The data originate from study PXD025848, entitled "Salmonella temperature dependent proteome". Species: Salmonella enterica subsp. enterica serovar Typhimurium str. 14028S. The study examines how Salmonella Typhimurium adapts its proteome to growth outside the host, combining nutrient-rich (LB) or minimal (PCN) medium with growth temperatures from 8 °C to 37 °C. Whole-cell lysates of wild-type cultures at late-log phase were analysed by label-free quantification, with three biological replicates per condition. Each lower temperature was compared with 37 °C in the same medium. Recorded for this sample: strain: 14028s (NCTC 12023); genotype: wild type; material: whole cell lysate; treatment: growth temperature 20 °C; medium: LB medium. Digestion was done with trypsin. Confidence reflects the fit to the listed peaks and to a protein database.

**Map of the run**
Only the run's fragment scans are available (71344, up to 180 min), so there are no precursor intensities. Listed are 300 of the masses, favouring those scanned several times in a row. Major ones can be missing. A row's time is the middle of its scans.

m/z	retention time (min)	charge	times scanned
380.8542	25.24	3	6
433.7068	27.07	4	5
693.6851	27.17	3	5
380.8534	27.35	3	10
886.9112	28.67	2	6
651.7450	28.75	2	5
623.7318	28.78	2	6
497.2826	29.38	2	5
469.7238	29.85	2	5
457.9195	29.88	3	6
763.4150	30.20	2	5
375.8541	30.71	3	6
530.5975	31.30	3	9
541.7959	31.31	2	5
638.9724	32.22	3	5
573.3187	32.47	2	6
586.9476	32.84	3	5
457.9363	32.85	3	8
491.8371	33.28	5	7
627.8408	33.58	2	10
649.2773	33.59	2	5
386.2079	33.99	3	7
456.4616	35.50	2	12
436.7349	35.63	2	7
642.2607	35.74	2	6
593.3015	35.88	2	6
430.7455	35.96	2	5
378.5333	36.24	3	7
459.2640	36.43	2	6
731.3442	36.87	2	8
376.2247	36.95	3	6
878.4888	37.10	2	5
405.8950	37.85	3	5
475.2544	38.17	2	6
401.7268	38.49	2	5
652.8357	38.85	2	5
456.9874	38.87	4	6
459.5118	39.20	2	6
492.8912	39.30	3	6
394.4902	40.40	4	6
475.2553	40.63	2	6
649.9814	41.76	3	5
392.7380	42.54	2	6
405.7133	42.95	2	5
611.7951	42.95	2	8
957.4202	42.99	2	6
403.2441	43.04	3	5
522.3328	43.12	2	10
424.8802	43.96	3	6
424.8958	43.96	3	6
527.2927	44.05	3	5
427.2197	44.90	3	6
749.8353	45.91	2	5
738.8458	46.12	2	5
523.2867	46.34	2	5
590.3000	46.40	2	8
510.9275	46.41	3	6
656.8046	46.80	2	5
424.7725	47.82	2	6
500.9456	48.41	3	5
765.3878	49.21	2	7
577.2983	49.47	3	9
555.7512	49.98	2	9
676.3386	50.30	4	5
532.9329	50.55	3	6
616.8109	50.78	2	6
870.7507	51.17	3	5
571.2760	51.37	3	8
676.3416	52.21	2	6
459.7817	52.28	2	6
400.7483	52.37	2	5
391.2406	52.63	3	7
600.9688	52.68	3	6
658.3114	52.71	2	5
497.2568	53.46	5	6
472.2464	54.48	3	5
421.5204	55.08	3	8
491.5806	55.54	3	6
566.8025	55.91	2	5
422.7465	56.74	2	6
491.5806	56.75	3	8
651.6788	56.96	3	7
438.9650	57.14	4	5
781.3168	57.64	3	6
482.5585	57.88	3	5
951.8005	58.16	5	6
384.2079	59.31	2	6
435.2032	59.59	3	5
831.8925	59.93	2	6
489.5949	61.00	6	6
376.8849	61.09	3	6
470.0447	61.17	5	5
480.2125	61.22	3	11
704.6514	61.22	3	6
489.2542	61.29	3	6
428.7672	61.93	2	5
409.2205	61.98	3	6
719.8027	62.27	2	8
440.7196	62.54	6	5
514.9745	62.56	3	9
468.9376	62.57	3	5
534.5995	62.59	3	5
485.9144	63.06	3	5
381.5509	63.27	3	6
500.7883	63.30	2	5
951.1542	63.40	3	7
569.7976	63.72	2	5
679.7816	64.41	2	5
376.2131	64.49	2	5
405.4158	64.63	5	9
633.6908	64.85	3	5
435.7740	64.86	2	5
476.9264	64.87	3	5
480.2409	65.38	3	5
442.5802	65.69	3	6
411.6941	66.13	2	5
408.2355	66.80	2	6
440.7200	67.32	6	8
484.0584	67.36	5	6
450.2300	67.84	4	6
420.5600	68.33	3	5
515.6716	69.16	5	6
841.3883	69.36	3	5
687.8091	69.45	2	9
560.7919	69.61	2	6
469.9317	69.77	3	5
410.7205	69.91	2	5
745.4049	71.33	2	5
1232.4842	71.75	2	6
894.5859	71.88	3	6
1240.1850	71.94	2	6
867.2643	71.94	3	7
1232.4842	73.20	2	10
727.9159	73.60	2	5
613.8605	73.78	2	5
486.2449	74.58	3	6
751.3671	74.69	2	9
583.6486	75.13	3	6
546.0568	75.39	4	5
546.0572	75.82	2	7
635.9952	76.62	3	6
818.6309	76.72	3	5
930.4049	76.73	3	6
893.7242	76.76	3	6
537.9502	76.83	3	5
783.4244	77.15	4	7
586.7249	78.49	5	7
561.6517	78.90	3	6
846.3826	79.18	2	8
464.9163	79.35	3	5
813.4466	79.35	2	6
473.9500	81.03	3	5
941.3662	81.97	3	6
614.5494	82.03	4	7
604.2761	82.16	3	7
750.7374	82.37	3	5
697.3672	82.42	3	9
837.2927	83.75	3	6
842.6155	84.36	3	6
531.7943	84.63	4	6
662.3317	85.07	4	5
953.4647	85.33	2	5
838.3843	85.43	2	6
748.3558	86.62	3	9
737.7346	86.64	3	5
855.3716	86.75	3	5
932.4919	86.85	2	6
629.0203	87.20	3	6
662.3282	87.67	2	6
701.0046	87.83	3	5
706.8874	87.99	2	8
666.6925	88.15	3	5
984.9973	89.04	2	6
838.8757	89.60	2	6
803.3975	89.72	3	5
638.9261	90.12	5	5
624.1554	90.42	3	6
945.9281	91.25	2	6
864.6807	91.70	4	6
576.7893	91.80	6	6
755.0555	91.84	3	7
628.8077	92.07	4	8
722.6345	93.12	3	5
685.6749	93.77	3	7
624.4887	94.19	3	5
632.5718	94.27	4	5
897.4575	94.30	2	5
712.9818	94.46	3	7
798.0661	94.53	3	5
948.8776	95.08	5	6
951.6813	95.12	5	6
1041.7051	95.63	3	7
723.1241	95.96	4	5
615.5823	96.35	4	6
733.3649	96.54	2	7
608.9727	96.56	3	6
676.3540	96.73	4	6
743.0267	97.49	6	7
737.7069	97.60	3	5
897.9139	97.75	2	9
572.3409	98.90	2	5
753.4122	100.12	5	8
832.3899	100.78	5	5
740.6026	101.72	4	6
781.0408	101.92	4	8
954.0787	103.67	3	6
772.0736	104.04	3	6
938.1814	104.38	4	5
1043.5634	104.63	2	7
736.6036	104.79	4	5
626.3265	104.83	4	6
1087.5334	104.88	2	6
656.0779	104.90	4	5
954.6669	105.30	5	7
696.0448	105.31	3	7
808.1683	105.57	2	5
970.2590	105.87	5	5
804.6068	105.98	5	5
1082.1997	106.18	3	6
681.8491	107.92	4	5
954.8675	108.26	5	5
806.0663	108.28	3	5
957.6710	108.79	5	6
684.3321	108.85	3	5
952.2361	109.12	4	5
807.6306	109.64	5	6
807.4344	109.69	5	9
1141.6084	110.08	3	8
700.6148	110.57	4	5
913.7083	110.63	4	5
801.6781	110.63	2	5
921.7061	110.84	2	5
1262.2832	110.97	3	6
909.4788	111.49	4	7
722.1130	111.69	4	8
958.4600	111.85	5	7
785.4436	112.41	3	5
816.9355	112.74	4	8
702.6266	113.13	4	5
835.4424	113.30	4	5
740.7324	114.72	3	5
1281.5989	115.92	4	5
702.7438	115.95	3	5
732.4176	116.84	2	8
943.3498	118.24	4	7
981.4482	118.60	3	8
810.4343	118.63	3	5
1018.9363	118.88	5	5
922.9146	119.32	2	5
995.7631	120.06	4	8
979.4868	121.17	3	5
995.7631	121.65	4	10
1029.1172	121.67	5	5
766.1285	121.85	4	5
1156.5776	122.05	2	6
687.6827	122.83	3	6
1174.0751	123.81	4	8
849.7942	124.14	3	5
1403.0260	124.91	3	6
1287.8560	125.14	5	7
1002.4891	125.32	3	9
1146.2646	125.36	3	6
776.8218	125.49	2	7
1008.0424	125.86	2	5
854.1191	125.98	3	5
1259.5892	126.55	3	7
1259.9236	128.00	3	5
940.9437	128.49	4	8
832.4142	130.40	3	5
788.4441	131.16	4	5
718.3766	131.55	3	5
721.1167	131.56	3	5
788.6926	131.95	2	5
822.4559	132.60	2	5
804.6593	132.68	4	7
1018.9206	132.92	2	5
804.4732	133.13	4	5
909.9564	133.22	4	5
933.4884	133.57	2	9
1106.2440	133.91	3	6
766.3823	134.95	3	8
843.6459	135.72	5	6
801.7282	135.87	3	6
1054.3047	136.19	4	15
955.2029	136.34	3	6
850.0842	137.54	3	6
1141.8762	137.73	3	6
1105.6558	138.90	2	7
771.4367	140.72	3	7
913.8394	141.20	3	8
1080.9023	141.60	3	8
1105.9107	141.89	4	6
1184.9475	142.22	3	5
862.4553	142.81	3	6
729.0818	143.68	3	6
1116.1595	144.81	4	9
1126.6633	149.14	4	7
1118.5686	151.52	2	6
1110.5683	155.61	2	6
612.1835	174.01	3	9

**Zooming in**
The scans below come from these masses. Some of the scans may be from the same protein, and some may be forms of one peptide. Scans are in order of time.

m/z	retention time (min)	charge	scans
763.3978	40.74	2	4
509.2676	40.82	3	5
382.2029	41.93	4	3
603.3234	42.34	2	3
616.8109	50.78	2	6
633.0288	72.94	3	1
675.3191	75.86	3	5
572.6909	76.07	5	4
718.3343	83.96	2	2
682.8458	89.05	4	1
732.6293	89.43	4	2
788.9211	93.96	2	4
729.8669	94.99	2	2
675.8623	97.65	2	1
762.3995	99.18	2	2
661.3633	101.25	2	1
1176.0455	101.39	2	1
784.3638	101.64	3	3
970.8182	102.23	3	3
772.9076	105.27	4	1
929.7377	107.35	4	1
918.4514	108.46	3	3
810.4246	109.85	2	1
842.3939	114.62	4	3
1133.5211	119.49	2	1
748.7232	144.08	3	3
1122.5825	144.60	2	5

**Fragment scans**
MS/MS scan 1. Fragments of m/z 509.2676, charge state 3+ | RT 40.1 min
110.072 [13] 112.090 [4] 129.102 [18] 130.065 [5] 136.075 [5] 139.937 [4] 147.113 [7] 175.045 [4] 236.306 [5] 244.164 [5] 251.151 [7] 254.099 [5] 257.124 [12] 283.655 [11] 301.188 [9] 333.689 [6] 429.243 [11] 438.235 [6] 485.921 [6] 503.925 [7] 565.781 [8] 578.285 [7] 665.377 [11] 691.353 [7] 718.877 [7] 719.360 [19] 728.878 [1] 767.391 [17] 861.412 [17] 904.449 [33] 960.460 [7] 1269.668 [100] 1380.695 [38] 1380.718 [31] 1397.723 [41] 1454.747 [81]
Interpreted peaks: y_1 147.113 | y_2 244.164 | y_3 301.188 | y_4 429.243 | y_5^2 283.655 | y_6 665.377 | y_11 1269.668 | y_12 1397.723 | y_13 1454.747 | b_3 257.124 | b_8 861.412 | y_1-H2O 129.102 | y_12-NH3 1380.695 | y_13-H2O^2 718.877 | y_13-NH3^2 719.360 | immonium H 110.072
Shortlist:
1. AGQSVRFDVHQGPK | 0.99
From: Cold shock-like protein CspD (cspD, A0A0F6AZ83)

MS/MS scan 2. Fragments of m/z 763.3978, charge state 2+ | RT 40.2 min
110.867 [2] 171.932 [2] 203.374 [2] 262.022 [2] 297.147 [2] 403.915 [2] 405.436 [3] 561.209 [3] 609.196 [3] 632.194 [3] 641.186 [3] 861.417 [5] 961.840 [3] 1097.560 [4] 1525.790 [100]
Interpreted peaks: b_8 861.417 | b_10 1097.560 | parent 1525.790
Shortlist:
1. AGQSVRFDVHQGPK | 0.60
From: Cold shock-like protein CspD (cspD, A0A0F6AZ83), if the peptide is right

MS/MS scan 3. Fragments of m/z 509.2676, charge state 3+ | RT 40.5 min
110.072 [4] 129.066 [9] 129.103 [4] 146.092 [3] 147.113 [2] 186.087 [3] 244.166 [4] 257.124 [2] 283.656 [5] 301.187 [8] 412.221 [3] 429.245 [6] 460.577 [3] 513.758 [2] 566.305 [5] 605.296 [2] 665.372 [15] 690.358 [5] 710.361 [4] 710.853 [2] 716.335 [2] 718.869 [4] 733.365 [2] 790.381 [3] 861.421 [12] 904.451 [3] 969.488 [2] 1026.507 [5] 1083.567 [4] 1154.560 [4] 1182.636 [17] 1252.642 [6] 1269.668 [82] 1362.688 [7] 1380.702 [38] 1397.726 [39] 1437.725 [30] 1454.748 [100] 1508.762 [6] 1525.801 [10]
Same precursor as scan 1 and at about the same time. Shared peaks include scan 1's y_2, y_3, y_4, y_5^2, y_6, y_11, y_12 and y_13.
Interpreted peaks: y_1 147.113 | y_2 244.166 | y_3 301.187 | y_4 429.245 | y_5 566.305 | y_5^2 283.656 | y_6 665.372 | y_9 1083.567 | y_10 1182.636 | y_11 1269.668 | y_12 1397.726 | y_13 1454.748 | b_2 129.066 | b_3 257.124 | b_8 861.421 | y_1-H2O 129.103 | y_4-NH3 412.221 | y_11-NH3 1252.642 | y_12-NH3 1380.702 | y_13-NH3 1437.725 | y_13-H2O^2 718.869 | internal-GQ 186.087 | immonium H 110.072
Shortlist:
1. AGQSVRFDVHQGPK | 0.99
From: Cold shock-like protein CspD (cspD, A0A0F6AZ83)

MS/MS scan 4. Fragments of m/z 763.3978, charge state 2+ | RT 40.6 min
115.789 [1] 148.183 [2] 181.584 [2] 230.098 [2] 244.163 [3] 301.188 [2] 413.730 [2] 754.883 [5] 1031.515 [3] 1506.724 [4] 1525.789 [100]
Interpreted peaks: y_2 244.163 | y_3 301.188 | parent-NH3^2 754.883 | parent 1525.789
Shortlist:
1. AGQSVRFDVHQGPK | 0.60
From: Cold shock-like protein CspD (cspD, A0A0F6AZ83), if the peptide is right

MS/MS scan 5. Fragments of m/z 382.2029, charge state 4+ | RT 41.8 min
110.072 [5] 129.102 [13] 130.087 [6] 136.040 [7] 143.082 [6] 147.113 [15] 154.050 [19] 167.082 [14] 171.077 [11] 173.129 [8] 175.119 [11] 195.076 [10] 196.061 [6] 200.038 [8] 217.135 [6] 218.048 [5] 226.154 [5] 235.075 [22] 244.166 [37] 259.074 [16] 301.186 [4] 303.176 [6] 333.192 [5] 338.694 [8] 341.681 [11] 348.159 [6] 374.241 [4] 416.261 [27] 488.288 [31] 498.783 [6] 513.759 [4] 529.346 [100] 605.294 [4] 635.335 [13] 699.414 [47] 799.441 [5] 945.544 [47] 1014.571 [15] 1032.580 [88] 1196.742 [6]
Same neutral mass as scan 1, in a different charge state, but 2 min later. Shared peaks include scan 1's y_1, y_2 and y_3.
Interpreted peaks: y_1 147.113 | y_2 244.166 | y_3 301.186 | y_6^2 333.192 | y_11^2 635.335 | y_1-H2O 129.102 | y_1-NH3 130.087 | y_2-H2O 226.154 | immonium H 110.072
Shortlist:
1. AGQSVRFDVHQGPK | 0.90
From: Cold shock-like protein CspD (cspD, A0A0F6AZ83)

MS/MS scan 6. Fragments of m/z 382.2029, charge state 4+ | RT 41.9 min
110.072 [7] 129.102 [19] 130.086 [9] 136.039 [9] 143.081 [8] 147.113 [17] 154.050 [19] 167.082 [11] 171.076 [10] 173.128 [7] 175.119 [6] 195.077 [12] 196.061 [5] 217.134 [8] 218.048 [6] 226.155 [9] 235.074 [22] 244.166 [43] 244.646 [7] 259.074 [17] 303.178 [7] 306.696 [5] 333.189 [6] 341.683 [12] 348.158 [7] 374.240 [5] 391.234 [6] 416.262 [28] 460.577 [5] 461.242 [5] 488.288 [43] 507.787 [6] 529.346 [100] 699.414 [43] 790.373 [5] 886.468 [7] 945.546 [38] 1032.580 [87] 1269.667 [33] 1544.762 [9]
Same precursor as scan 5 and at about the same time. Recurring here: that scan's y_1, y_2 and y_6^2.
Interpreted peaks: y_1 147.113 | y_2 244.166 | y_6^2 333.189 | y_11 1269.667 | y_1-H2O 129.102 | y_1-NH3 130.086 | y_2-H2O 226.155 | immonium H 110.072
Shortlist:
1. AGQSVRFDVHQGPK | 0.90
From: Cold shock-like protein CspD (cspD, A0A0F6AZ83)

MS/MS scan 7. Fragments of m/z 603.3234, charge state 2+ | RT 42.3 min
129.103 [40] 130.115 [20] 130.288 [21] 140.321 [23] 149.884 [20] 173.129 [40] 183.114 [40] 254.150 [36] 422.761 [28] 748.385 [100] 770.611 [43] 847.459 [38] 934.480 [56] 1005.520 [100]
Interpreted peaks: y_7 748.385 | y_8 847.459 | y_9 934.480 | y_10 1005.520 | y_1-H2O 129.103 | b_2-H2O 183.114 | b_3-H2O 254.150 | a_2 173.129
Shortlist:
1. VTASVEVTNTGK | 0.90
From: Periplasmic beta-glucosidase (bglX, Q56078)

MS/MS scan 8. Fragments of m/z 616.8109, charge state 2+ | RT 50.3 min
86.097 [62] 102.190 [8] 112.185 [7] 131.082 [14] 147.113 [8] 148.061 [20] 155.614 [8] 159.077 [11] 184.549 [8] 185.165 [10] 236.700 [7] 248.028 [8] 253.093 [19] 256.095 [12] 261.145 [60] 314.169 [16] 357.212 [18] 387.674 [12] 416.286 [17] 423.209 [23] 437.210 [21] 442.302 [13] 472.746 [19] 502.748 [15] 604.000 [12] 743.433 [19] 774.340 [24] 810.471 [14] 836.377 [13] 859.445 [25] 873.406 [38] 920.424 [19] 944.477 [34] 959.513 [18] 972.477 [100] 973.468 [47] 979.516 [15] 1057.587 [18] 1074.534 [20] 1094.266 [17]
Interpreted peaks: y_1 148.061 | y_2 261.145 | y_6 743.433 | y_8 959.513 | y_9 1074.534 | b_2 159.077 | b_7 774.340 | b_7^2 387.674 | b_8 873.406 | b_8^2 437.210 | b_9 972.477 | b_3-H2O 256.095 | a_2 131.082 | a_9 944.477 | immonium L/I 86.097
Shortlist:
1. ASDSEQRVVIE | 0.99
From: Phosphoribosylformylglycinamidine cyclo-ligase (purM, P74883)

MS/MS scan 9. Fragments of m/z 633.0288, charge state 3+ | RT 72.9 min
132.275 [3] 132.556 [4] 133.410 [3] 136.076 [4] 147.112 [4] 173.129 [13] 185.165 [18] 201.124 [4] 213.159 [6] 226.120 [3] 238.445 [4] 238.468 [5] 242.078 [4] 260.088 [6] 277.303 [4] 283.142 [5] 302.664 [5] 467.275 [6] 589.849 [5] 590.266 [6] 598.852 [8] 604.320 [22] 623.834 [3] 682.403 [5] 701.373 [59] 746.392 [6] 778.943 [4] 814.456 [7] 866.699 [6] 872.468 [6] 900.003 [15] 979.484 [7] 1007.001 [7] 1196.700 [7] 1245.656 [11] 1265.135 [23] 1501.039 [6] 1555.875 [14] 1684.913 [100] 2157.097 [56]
Interpreted peaks: y_5 604.320 | y_5^2 302.664 | y_6 701.373 | y_7 814.456 | y_13 1555.875 | y_14 1684.913 | b_2 213.159 | b_10 1196.700 | b_10^2 598.852 | b_10-H2O^2 589.849 | a_2 185.165 | internal-TV-CO 173.129 | internal-TV 201.124
Shortlist:
1. VIEQTVREKLPPGFQR | 0.90
From: Acetyl-coenzyme A carboxylase carboxyl transferase subunit beta (accD, Q7CQ41)

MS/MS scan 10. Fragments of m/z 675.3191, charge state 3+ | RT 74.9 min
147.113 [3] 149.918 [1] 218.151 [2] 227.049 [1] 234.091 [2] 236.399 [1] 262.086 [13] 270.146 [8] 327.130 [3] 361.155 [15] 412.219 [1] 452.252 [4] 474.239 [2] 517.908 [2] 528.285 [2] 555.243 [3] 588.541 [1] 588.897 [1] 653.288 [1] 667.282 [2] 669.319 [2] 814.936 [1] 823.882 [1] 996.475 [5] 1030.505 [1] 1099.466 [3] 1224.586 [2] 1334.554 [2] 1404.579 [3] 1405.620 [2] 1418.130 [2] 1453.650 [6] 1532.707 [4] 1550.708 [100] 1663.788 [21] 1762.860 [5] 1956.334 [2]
Interpreted peaks: y_1 147.113 | y_2 218.151 | y_4 452.252 | y_9 996.475 | y_11 1224.586 | y_14 1453.650 | y_15 1550.708 | y_16 1663.788 | y_17 1762.860 | b_2 262.086 | b_3 361.155 | b_4 474.239 | y_15-H2O 1532.707 | y_16-NH3^2 823.882 | a_2 234.091 | parent-H2O^3 669.319 | internal-PGGD 327.130 | internal-PGGDID 555.243
Shortlist:
1. TC(+57.02)VLPGGDIDGSREDYAAK | 0.99
From: Glycerol-3-phosphate dehydrogenase (glpD, A0A0F6B7Y8)

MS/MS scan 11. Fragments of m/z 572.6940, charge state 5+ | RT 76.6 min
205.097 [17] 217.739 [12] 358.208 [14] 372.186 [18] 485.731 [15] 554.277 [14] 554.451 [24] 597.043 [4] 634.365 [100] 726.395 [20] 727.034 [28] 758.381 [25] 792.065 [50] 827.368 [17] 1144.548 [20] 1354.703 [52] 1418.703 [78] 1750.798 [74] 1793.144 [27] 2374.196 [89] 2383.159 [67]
Interpreted peaks: y_3 358.208 | y_13^2 758.381 | y_18^3 727.034 | b_4 372.186 | b_21^3 792.065
Shortlist:
1. SVGQIPVYYSHLN(+0.98)TGRPYNPEKPNK | 0.30
2. SVGQIPVYYSHLNTGRPYN(+0.98)PEKPNK | 0.30
From: Periplasmic beta-glucosidase (bglX, Q56078), if the peptide is right

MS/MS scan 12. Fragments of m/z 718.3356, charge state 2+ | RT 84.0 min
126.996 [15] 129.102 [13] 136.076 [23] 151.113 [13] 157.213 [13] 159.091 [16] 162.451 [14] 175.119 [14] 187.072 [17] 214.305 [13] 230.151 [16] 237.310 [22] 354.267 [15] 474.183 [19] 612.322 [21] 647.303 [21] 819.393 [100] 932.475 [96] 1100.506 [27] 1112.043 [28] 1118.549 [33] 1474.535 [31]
Interpreted peaks: y_1 175.119 | y_5 647.303 | y_7 819.393 | y_8 932.475 | y_9 1118.549 | b_2 187.072 | immonium W 159.091
Shortlist:
1. EGMWLTAEQQSR | 0.99
From: Glycerol-3-phosphate dehydrogenase (glpD, A0A0F6B7Y8)

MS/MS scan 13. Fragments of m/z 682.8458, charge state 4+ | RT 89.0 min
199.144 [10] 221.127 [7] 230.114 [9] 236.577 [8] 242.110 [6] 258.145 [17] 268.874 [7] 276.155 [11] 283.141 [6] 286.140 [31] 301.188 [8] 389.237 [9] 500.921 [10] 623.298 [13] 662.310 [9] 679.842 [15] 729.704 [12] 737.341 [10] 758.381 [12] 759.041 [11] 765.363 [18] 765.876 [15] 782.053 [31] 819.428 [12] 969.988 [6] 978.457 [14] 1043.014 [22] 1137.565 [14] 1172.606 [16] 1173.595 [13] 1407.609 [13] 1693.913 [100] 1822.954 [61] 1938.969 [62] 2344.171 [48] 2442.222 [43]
Interpreted peaks: y_2 276.155 | y_3 389.237 | y_7 819.428 | y_15 1693.913 | y_16 1822.954 | y_18^2 1043.014 | y_20^3 758.381 | y_21 2344.171 | y_21^2 1172.606 | y_21^3 782.053 | b_3 286.140 | a_3 258.145 | internal-VV 199.144
Shortlist:
1. GEVVASTFDEPASRHVQVAEMVIEK | 0.90
From: Transcription termination factor Rho (rho, P0A295)

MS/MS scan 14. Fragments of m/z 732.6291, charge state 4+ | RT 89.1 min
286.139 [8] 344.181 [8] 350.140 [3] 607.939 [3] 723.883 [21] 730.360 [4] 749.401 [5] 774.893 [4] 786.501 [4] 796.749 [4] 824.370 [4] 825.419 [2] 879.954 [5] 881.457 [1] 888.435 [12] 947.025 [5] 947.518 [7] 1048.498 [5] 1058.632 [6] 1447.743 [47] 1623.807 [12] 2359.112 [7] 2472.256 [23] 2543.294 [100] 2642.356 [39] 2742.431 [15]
Interpreted peaks: y_8 947.518 | y_17^2 947.025 | y_22 2472.256 | y_23 2543.294 | y_24 2642.356 | y_24^3 881.457 | b_3 286.139
Shortlist:
1. GEVVASTFDEPASRHVQVAEMVIEKAK | 0.60
From: Transcription termination factor Rho (rho, P0A295), if the peptide is right

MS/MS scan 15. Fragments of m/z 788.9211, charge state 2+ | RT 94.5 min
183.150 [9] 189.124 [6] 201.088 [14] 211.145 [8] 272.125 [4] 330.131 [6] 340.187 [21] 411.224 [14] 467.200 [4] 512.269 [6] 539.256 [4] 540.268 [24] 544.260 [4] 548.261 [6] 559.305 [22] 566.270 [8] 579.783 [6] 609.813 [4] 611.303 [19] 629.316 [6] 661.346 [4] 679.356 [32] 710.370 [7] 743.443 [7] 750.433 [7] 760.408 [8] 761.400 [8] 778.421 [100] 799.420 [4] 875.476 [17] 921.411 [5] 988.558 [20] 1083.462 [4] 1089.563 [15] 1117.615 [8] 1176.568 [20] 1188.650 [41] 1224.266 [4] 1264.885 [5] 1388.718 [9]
Interpreted peaks: y_2 189.124 | y_8 799.420 | y_15^2 760.408 | b_5 467.200 | b_6 566.270 | b_7 679.356 | b_8 778.421 | b_9 875.476 | b_10 988.558 | b_11 1117.615 | b_11^2 559.305 | b_12 1188.650 | b_14 1388.718 | b_6-H2O 548.261 | b_7-H2O 661.346 | b_8-NH3 761.400 | a_8 750.433 | internal-PI-CO 183.150 | internal-EA 201.088 | internal-PI 211.145 | internal-AEA 272.125 | internal-EAE 330.131 | internal-PIE 340.187 | internal-PIEA 411.224 | internal-PIEAE 540.268 | internal-PIEAEA 611.303
Shortlist:
1. GNHASVIVPIEAEAVA | 0.99
From: Cold shock-like protein CspD (cspD, A0A0F6AZ83)

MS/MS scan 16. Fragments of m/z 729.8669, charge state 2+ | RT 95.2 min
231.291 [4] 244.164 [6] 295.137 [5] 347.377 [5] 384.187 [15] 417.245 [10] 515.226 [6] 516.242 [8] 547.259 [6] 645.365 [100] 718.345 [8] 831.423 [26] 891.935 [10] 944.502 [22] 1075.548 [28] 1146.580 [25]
Interpreted peaks: y_4 417.245 | y_8 831.423 | y_9 944.502 | y_10 1075.548 | y_11 1146.580 | b_4 384.187 | b_5 515.226 | b_3-H2O 295.137
Shortlist:
1. SPQAMIDEAVQAAK | 0.90
From: Periplasmic beta-glucosidase (bglX, Q56078)

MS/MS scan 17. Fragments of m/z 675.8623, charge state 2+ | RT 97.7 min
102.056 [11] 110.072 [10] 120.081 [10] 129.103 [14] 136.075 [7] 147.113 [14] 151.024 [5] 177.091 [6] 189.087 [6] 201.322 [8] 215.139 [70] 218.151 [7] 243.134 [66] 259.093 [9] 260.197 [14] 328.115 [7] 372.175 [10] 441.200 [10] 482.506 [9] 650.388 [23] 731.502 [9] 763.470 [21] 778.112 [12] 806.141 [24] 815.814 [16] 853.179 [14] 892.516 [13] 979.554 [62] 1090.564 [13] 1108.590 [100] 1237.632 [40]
Interpreted peaks: y_1 147.113 | y_2 260.197 | y_5 650.388 | y_6 763.470 | y_7 892.516 | y_8 979.554 | y_9 1108.590 | y_10 1237.632 | b_2 243.134 | b_3 372.175 | y_1-H2O 129.103 | b_4-H2O 441.200 | a_2 215.139 | internal-EE 259.093 | immonium E 102.056 | immonium Y 136.075
Shortlist:
1. IEESEINYLLK | 0.99
From: Glycerol-3-phosphate dehydrogenase (glpD, A0A0F6B7Y8)

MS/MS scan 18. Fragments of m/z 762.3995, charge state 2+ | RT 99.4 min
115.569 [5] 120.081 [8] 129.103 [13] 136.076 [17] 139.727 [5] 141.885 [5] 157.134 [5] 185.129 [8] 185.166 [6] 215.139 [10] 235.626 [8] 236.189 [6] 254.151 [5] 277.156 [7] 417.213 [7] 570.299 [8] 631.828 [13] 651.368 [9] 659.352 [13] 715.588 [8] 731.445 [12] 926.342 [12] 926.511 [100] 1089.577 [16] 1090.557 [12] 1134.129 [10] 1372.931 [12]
Interpreted peaks: y_6 659.352 | y_9 926.511 | y_10 1089.577 | b_2 185.129 | b_11 1090.557 | y_1-H2O 129.103 | b_3-H2O 254.151 | b_4-H2O 417.213 | a_2 157.134 | immonium Y 136.076
Shortlist:
1. LASYYPGIGPAWTK | 0.90
From: Glycerol-3-phosphate dehydrogenase (glpD, A0A0F6B7Y8)

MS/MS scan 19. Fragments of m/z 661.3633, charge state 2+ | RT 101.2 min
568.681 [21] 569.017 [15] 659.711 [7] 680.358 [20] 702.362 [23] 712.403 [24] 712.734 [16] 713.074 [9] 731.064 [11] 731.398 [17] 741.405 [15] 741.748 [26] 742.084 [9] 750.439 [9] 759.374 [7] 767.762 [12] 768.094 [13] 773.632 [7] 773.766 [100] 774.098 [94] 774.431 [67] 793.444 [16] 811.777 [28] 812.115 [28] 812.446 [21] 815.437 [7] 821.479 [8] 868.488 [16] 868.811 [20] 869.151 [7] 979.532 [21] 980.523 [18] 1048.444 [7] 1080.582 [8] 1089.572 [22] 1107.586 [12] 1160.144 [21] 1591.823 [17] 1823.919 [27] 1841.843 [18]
Interpreted peaks: y_6 680.358 | y_7 793.444 | y_8 979.532 | y_9 1107.586 | y_9-H2O 1089.572
Shortlist:
1. ITQWLAEYIGK | 0.55
2. ITQWLAAYVEK | 0.35
Looks chimeric with: ASTMGERDAELATIEFLK (3+, m/z 661.34): y_6 750.439 | y_7 821.479 | y_14 1591.823 | y_16 1823.919

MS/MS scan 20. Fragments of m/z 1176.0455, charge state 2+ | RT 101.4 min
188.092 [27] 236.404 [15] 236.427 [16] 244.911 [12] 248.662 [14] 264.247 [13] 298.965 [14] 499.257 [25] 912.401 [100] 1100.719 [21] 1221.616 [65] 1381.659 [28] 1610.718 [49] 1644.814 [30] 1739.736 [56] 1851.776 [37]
Interpreted peaks: y_9 912.401 | y_12 1221.616 | y_13 1381.659 | y_15 1610.718 | y_16 1739.736 | b_5 499.257
Shortlist:
1. AVEQALEDNC(+57.02)PLVC(+57.02)FSASGGAR | 0.90
From: Acetyl-coenzyme A carboxylase carboxyl transferase subunit beta (accD, Q7CQ41)

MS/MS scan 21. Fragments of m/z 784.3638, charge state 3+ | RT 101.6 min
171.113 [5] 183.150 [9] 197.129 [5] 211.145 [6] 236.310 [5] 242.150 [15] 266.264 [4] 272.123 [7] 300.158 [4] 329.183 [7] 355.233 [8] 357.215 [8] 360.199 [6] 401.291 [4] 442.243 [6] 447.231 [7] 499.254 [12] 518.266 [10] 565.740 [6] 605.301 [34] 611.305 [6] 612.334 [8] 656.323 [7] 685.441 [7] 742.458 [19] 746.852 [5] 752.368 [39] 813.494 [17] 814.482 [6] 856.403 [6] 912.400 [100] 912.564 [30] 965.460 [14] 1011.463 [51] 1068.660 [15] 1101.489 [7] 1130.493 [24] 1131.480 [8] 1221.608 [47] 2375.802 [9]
Same neutral mass as scan 20, at another charge and at about the same time. Recurring here: that scan's b_5, y_9 and y_12.
Interpreted peaks: y_4 360.199 | y_5 447.231 | y_6 518.266 | y_7 605.301 | y_8 752.368 | y_9 912.400 | y_10 1011.463 | y_12 1221.608 | y_12^2 611.305 | b_2 171.113 | b_3 300.158 | b_5 499.254 | b_6 612.334 | b_8 856.403 | b_10 1130.493 | internal-PL-CO 183.150 | internal-PL 211.145
Shortlist:
1. AVEQALEDNC(+57.02)PLVC(+57.02)FSASGGAR | 0.99
From: Acetyl-coenzyme A carboxylase carboxyl transferase subunit beta (accD, Q7CQ41)

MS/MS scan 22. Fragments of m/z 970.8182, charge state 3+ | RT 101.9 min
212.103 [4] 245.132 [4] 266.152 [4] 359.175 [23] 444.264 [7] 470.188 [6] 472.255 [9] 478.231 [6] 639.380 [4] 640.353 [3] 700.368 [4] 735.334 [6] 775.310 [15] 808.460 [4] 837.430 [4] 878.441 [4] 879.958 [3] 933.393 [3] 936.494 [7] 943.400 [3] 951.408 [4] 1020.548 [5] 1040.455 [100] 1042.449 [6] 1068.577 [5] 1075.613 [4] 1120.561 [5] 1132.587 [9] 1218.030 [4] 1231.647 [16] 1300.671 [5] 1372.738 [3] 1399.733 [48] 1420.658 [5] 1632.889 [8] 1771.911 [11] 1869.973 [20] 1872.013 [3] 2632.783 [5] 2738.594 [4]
Interpreted peaks: y_7 775.310 | y_9 943.400 | y_10 1040.455 | b_2 245.132 | b_3 359.175 | b_4 472.255 | b_6 640.353 | b_17 1771.911 | b_21^2 1068.577 | a_4 444.264 | internal-PN 212.103 | internal-PAP 266.152 | internal-PDQE 470.188 | internal-PPAPD 478.231
Shortlist:
1. LMNLPAPNPDAPREGVVVPPAPDQESEA | 0.90
From: Acetyl-coenzyme A carboxylase carboxyl transferase subunit beta (accD, Q7CQ41)

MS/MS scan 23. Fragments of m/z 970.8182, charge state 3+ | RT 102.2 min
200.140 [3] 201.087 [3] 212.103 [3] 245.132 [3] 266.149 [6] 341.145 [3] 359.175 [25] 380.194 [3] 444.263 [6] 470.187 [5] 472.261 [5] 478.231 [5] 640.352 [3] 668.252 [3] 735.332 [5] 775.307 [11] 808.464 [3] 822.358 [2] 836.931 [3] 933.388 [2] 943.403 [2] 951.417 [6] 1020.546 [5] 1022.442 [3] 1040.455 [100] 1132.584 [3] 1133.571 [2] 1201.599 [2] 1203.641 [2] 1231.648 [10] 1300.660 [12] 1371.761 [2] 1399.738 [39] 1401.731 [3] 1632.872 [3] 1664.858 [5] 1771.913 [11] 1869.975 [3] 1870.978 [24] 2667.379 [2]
The same precursor as scan 22 and at about the same time. Shared peaks include that scan's b_2, b_3, b_4, b_6, b_17, y_7, y_9 and y_10.
Interpreted peaks: y_7 775.307 | y_9 943.403 | y_10 1040.455 | b_2 245.132 | b_3 359.175 | b_4 472.261 | b_6 640.352 | b_16^2 836.931 | b_17 1771.913 | b_18 1870.978 | y_2-H2O 201.087 | y_10-H2O 1022.442 | a_4 444.263 | internal-PN 212.103 | internal-PAP 266.149 | internal-PDQ 341.145 | internal-PAPN 380.194 | internal-PDQE 470.187 | internal-PPAPD 478.231
Shortlist:
1. LMNLPAPNPDAPREGVVVPPAPDQESEA | 0.90
From: Acetyl-coenzyme A carboxylase carboxyl transferase subunit beta (accD, Q7CQ41)

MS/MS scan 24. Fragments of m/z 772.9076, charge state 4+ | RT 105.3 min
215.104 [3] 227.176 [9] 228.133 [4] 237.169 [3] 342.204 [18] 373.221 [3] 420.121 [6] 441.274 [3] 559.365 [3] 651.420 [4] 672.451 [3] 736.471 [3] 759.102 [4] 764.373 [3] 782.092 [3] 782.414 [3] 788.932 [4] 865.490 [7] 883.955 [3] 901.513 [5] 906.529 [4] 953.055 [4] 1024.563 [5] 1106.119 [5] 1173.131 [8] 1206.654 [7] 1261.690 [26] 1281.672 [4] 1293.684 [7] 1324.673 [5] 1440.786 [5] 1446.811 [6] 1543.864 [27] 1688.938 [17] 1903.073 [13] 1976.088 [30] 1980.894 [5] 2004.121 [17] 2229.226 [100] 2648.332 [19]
Interpreted peaks: y_3 373.221 | y_7 865.490 | y_11 1261.690 | y_13 1446.811 | y_15 1688.938 | y_16^2 901.513 | y_17 1903.073 | y_18 2004.121 | y_20 2229.226 | y_21^3 782.092 | y_24 2648.332 | y_24^2 1324.673 | b_2 227.176 | b_3 342.204 | b_4 441.274 | y_20-H2O^2 1106.119 | internal-DV 215.104 | internal-SGC(+57.02)D 420.121
Shortlist:
1. IIDVSGC(+57.02)DPQTTLLEGKPLADHLLEPTR | 0.90
From: Phosphoribosylformylglycinamidine cyclo-ligase (purM, P74883)

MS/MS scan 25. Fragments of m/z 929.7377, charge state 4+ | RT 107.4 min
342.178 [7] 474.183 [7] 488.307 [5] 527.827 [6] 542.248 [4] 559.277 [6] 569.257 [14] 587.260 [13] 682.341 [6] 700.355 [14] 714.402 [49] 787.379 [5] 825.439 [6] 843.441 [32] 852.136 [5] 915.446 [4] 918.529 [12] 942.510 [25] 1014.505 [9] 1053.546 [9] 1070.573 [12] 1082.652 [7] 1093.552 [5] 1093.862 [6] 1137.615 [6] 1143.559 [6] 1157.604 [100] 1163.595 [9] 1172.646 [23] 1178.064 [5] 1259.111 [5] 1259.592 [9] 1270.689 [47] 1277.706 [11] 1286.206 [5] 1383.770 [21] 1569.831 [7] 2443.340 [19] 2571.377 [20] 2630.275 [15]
Interpreted peaks: no assignments
Shortlist: no confident match
Several fragments fit a peptide of similar m/z: ASEGELLSQVEPEDLIK (2+, m/z 928.98): b_5 474.183 | y_4 488.307 | b_7 700.355 | y_6 714.402 | b_8 787.379 | y_7 843.441 | b_9 915.446 | y_8 942.510 | b_10 1014.505 | y_9 1070.573 | b_11 1143.559 | y_10 1157.604 | y_11 1270.689 | y_12 1383.770 | y_14 1569.831

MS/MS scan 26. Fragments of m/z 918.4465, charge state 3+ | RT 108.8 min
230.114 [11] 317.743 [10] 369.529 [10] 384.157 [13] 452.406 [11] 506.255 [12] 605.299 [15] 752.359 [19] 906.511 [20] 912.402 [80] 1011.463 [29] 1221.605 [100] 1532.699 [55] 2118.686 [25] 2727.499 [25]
Against scan 21, this peptide measures about 402.25 Da heavier. Shared peaks include that scan's y_7, y_8, y_9, y_10 and y_12.
Interpreted peaks: y_7 605.299 | y_8 752.359 | y_9 912.402 | y_10 1011.463 | y_12 1221.605 | b_13 1532.699
Shortlist:
1. FVRAVEQALEDNC(+57.02)PLVC(+57.02)FSASGGAR | 0.60
From: Acetyl-coenzyme A carboxylase carboxyl transferase subunit beta (accD, Q7CQ41), if the peptide is right

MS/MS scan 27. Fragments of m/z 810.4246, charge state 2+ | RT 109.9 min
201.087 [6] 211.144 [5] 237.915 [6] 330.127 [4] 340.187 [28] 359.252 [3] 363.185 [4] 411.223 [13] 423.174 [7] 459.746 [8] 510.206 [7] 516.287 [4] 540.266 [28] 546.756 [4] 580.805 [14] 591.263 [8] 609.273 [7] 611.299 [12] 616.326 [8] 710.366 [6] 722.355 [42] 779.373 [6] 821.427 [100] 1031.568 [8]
Relative to scan 15, this peptide measures about 43.01 Da heavier. Moved by the same mass: scan 15's b_5 to 510.206, b_6 to 609.273, b_7 to 722.355, b_8 to 821.427, b_10 to 1031.568.
Interpreted peaks: b_4 423.174 | b_5 510.206 | b_6 609.273 | b_7 722.355 | b_8 821.427 | b_8^2 411.223 | b_9^2 459.746 | b_10 1031.568 | b_10^2 516.287 | b_11^2 580.805 | b_12^2 616.326 | b_6-H2O 591.263 | internal-EA 201.087 | internal-PI 211.144 | internal-EAE 330.127 | internal-PIE 340.187 | internal-PIEAE 540.266
Shortlist:
1. (+43.01)-GNHASVIVPIEAEAVA | 0.75
From: Cold shock-like protein CspD (cspD, A0A0F6AZ83), if the peptide is right

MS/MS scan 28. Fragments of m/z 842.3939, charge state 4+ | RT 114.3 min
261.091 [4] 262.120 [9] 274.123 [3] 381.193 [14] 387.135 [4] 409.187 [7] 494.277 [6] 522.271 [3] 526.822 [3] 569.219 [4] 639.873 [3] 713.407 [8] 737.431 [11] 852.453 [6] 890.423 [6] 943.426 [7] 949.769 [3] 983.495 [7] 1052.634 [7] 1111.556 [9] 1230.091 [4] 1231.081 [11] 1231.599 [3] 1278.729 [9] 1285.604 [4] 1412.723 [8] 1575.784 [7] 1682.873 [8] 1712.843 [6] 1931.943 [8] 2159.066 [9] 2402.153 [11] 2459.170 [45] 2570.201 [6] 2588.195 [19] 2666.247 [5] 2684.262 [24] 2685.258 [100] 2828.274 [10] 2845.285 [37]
Interpreted peaks: y_6 737.431 | y_7 852.453 | y_8 983.495 | y_9 1111.556 | y_12 1412.723 | y_13 1575.784 | y_14 1712.843 | y_18 2159.066 | y_21 2402.153 | y_22 2459.170 | y_22^2 1230.091 | y_23 2588.195 | y_24 2685.258 | y_25 2845.285 | b_3 262.120 | b_4 409.187 | b_5 522.271 | y_23-H2O 2570.201 | y_23-H2O^2 1285.604 | y_25-NH3 2828.274 | a_4 381.193 | a_5 494.277 | internal-IC(+57.02) 274.123 | internal-C(+57.02)PE 387.135
Shortlist:
1. GFGFIC(+57.02)PEGGGEDIFAHYSTIQMDGYRTLK | 0.99
From: Cold shock-like protein CspD (cspD, A0A0F6AZ83)

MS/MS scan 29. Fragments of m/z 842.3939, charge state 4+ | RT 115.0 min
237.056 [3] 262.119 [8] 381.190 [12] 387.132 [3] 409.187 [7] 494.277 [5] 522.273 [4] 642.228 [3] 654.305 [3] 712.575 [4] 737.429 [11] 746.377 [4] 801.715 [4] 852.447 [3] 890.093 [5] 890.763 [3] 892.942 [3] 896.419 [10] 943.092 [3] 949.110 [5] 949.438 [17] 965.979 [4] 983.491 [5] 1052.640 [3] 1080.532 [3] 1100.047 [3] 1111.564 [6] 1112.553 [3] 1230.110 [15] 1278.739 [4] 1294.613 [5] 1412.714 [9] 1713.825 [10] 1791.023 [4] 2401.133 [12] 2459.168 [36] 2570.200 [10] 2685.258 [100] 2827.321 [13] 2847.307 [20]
The same precursor as scan 28. Shared peaks include scan 28's y_6, y_7, y_8, y_9, y_12, y_22, y_22^2 and y_24.
Interpreted peaks: y_6 737.429 | y_7 852.447 | y_8 983.491 | y_9 1111.564 | y_12 1412.714 | y_16^2 965.979 | y_22 2459.168 | y_22^2 1230.110 | y_23^2 1294.613 | y_24 2685.258 | y_25^3 949.110 | b_3 262.119 | b_4 409.187 | b_5 522.273 | y_23-H2O 2570.200 | y_25-H2O 2827.321 | a_4 381.190 | a_5 494.277 | internal-C(+57.02)PE 387.132
Shortlist:
1. GFGFIC(+57.02)PEGGGEDIFAHYSTIQMDGYRTLK | 0.90
From: Cold shock-like protein CspD (cspD, A0A0F6AZ83)

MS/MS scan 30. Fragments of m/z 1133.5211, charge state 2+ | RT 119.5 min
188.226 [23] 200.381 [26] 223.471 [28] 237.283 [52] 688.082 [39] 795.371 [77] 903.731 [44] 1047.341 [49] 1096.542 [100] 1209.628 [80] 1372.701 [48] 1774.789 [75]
Interpreted peaks: y_7 795.371 | y_10 1096.542 | y_11 1209.628 | y_12 1372.701 | y_16 1774.789
Shortlist:
1. ASEGFGEDTYLTSIMGETMVK | 0.90
From: Periplasmic beta-glucosidase (bglX, Q56078)

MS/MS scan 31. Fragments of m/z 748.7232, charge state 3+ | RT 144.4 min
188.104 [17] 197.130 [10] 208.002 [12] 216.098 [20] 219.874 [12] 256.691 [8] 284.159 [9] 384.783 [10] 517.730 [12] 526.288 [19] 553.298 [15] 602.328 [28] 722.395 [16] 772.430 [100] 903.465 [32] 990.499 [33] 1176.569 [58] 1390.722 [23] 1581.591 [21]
Interpreted peaks: y_5 602.328 | y_7 772.430 | y_8 903.465 | y_9 990.499 | y_11 1176.569 | y_13 1390.722 | b_2 216.098 | a_2 188.104 | internal-PV 197.130 | internal-PVS 284.159 | internal-PVSEL 526.288
Shortlist:
1. NTPVSELITLGESMGLENLAR | 0.90
From: Transcription termination factor Rho (rho, P0A295)

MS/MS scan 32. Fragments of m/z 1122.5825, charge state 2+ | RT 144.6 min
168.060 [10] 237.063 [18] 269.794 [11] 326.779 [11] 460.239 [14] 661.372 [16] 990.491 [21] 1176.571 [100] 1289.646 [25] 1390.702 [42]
Same neutral mass as scan 31, at another charge and at about the same time. The peaks in common include scan 31's y_9, y_11 and y_13.
Interpreted peaks: y_9 990.491 | y_11 1176.571 | y_12 1289.646 | y_13 1390.702
Shortlist:
1. NTPVSELITLGESMGLENLAR | 0.60
From: Transcription termination factor Rho (rho, P0A295), if the peptide is right

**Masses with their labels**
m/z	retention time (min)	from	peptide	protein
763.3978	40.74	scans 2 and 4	AGQSVRFDVHQGPK (uncertain)	cspD, if the peptide is right
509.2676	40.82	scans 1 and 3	AGQSVRFDVHQGPK	cspD
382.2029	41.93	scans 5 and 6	AGQSVRFDVHQGPK	cspD
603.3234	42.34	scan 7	VTASVEVTNTGK	bglX
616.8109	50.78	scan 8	ASDSEQRVVIE	purM
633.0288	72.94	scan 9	VIEQTVREKLPPGFQR	accD
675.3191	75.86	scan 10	TC(+57.02)VLPGGDIDGSREDYAAK	glpD
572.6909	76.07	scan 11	SVGQIPVYYSHLN(+0.98)TGRPYNPEKPNK (only a guess)	bglX, if the peptide is right
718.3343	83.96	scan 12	EGMWLTAEQQSR	glpD
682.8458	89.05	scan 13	GEVVASTFDEPASRHVQVAEMVIEK	rho
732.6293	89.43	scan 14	GEVVASTFDEPASRHVQVAEMVIEKAK (uncertain)	rho, if the peptide is right
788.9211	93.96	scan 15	GNHASVIVPIEAEAVA	cspD
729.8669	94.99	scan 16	SPQAMIDEAVQAAK	bglX
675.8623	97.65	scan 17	IEESEINYLLK	glpD
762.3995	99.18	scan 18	LASYYPGIGPAWTK	glpD
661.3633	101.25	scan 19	ITQWLAEYIGK (uncertain)	-
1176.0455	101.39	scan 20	AVEQALEDNC(+57.02)PLVC(+57.02)FSASGGAR	accD
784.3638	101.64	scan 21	AVEQALEDNC(+57.02)PLVC(+57.02)FSASGGAR	accD
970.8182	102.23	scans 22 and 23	LMNLPAPNPDAPREGVVVPPAPDQESEA	accD
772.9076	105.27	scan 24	IIDVSGC(+57.02)DPQTTLLEGKPLADHLLEPTR	purM
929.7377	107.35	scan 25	unknown	-
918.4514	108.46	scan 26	FVRAVEQALEDNC(+57.02)PLVC(+57.02)FSASGGAR (uncertain)	accD, if the peptide is right
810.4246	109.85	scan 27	(+43.01)-GNHASVIVPIEAEAVA (uncertain)	cspD, if the peptide is right
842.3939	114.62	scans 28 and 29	GFGFIC(+57.02)PEGGGEDIFAHYSTIQMDGYRTLK	cspD
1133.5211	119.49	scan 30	ASEGFGEDTYLTSIMGETMVK	bglX
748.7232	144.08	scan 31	NTPVSELITLGESMGLENLAR	rho
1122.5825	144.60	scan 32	NTPVSELITLGESMGLENLAR (uncertain)	rho, if the peptide is right

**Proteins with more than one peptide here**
- Scans 1, 3, 5, 6, 15, 28 and 29: 3 peptides of Cold shock-like protein CspD (cspD, A0A0F6AZ83). These scans cover residues 14-73 of its 73 residues. Scans 2, 4 and 27 may belong here too.
- Scans 7, 16 and 30: 3 peptides of Periplasmic beta-glucosidase (bglX, Q56078). These scans cover residues 170-190, 487-500 and 669-680 of its 765 residues. Scan 11 may belong here too.
- Scans 8 and 24: 2 peptides of Phosphoribosylformylglycinamidine cyclo-ligase (purM, P74883). These scans cover residues 200-227 and 335-345 of its 345 residues.
- Scans 9, 20, 21, 22 and 23: 3 peptides of Acetyl-coenzyme A carboxylase carboxyl transferase subunit beta (accD, Q7CQ41). These scans cover residues 145-166, 232-247 and 277-304 of its 304 residues. Scan 26 may belong here too.
- Scans 10, 12, 17 and 18: 4 peptides of Glycerol-3-phosphate dehydrogenase (glpD, A0A0F6B7Y8). These scans cover residues 284-294, 369-401 and 473-484 of its 502 residues.
- Scans 13 and 31: 2 peptides of Transcription termination factor Rho (rho, P0A295). These scans cover residues 8-28 and 225-249 of its 419 residues. Scans 14 and 32 may belong here too.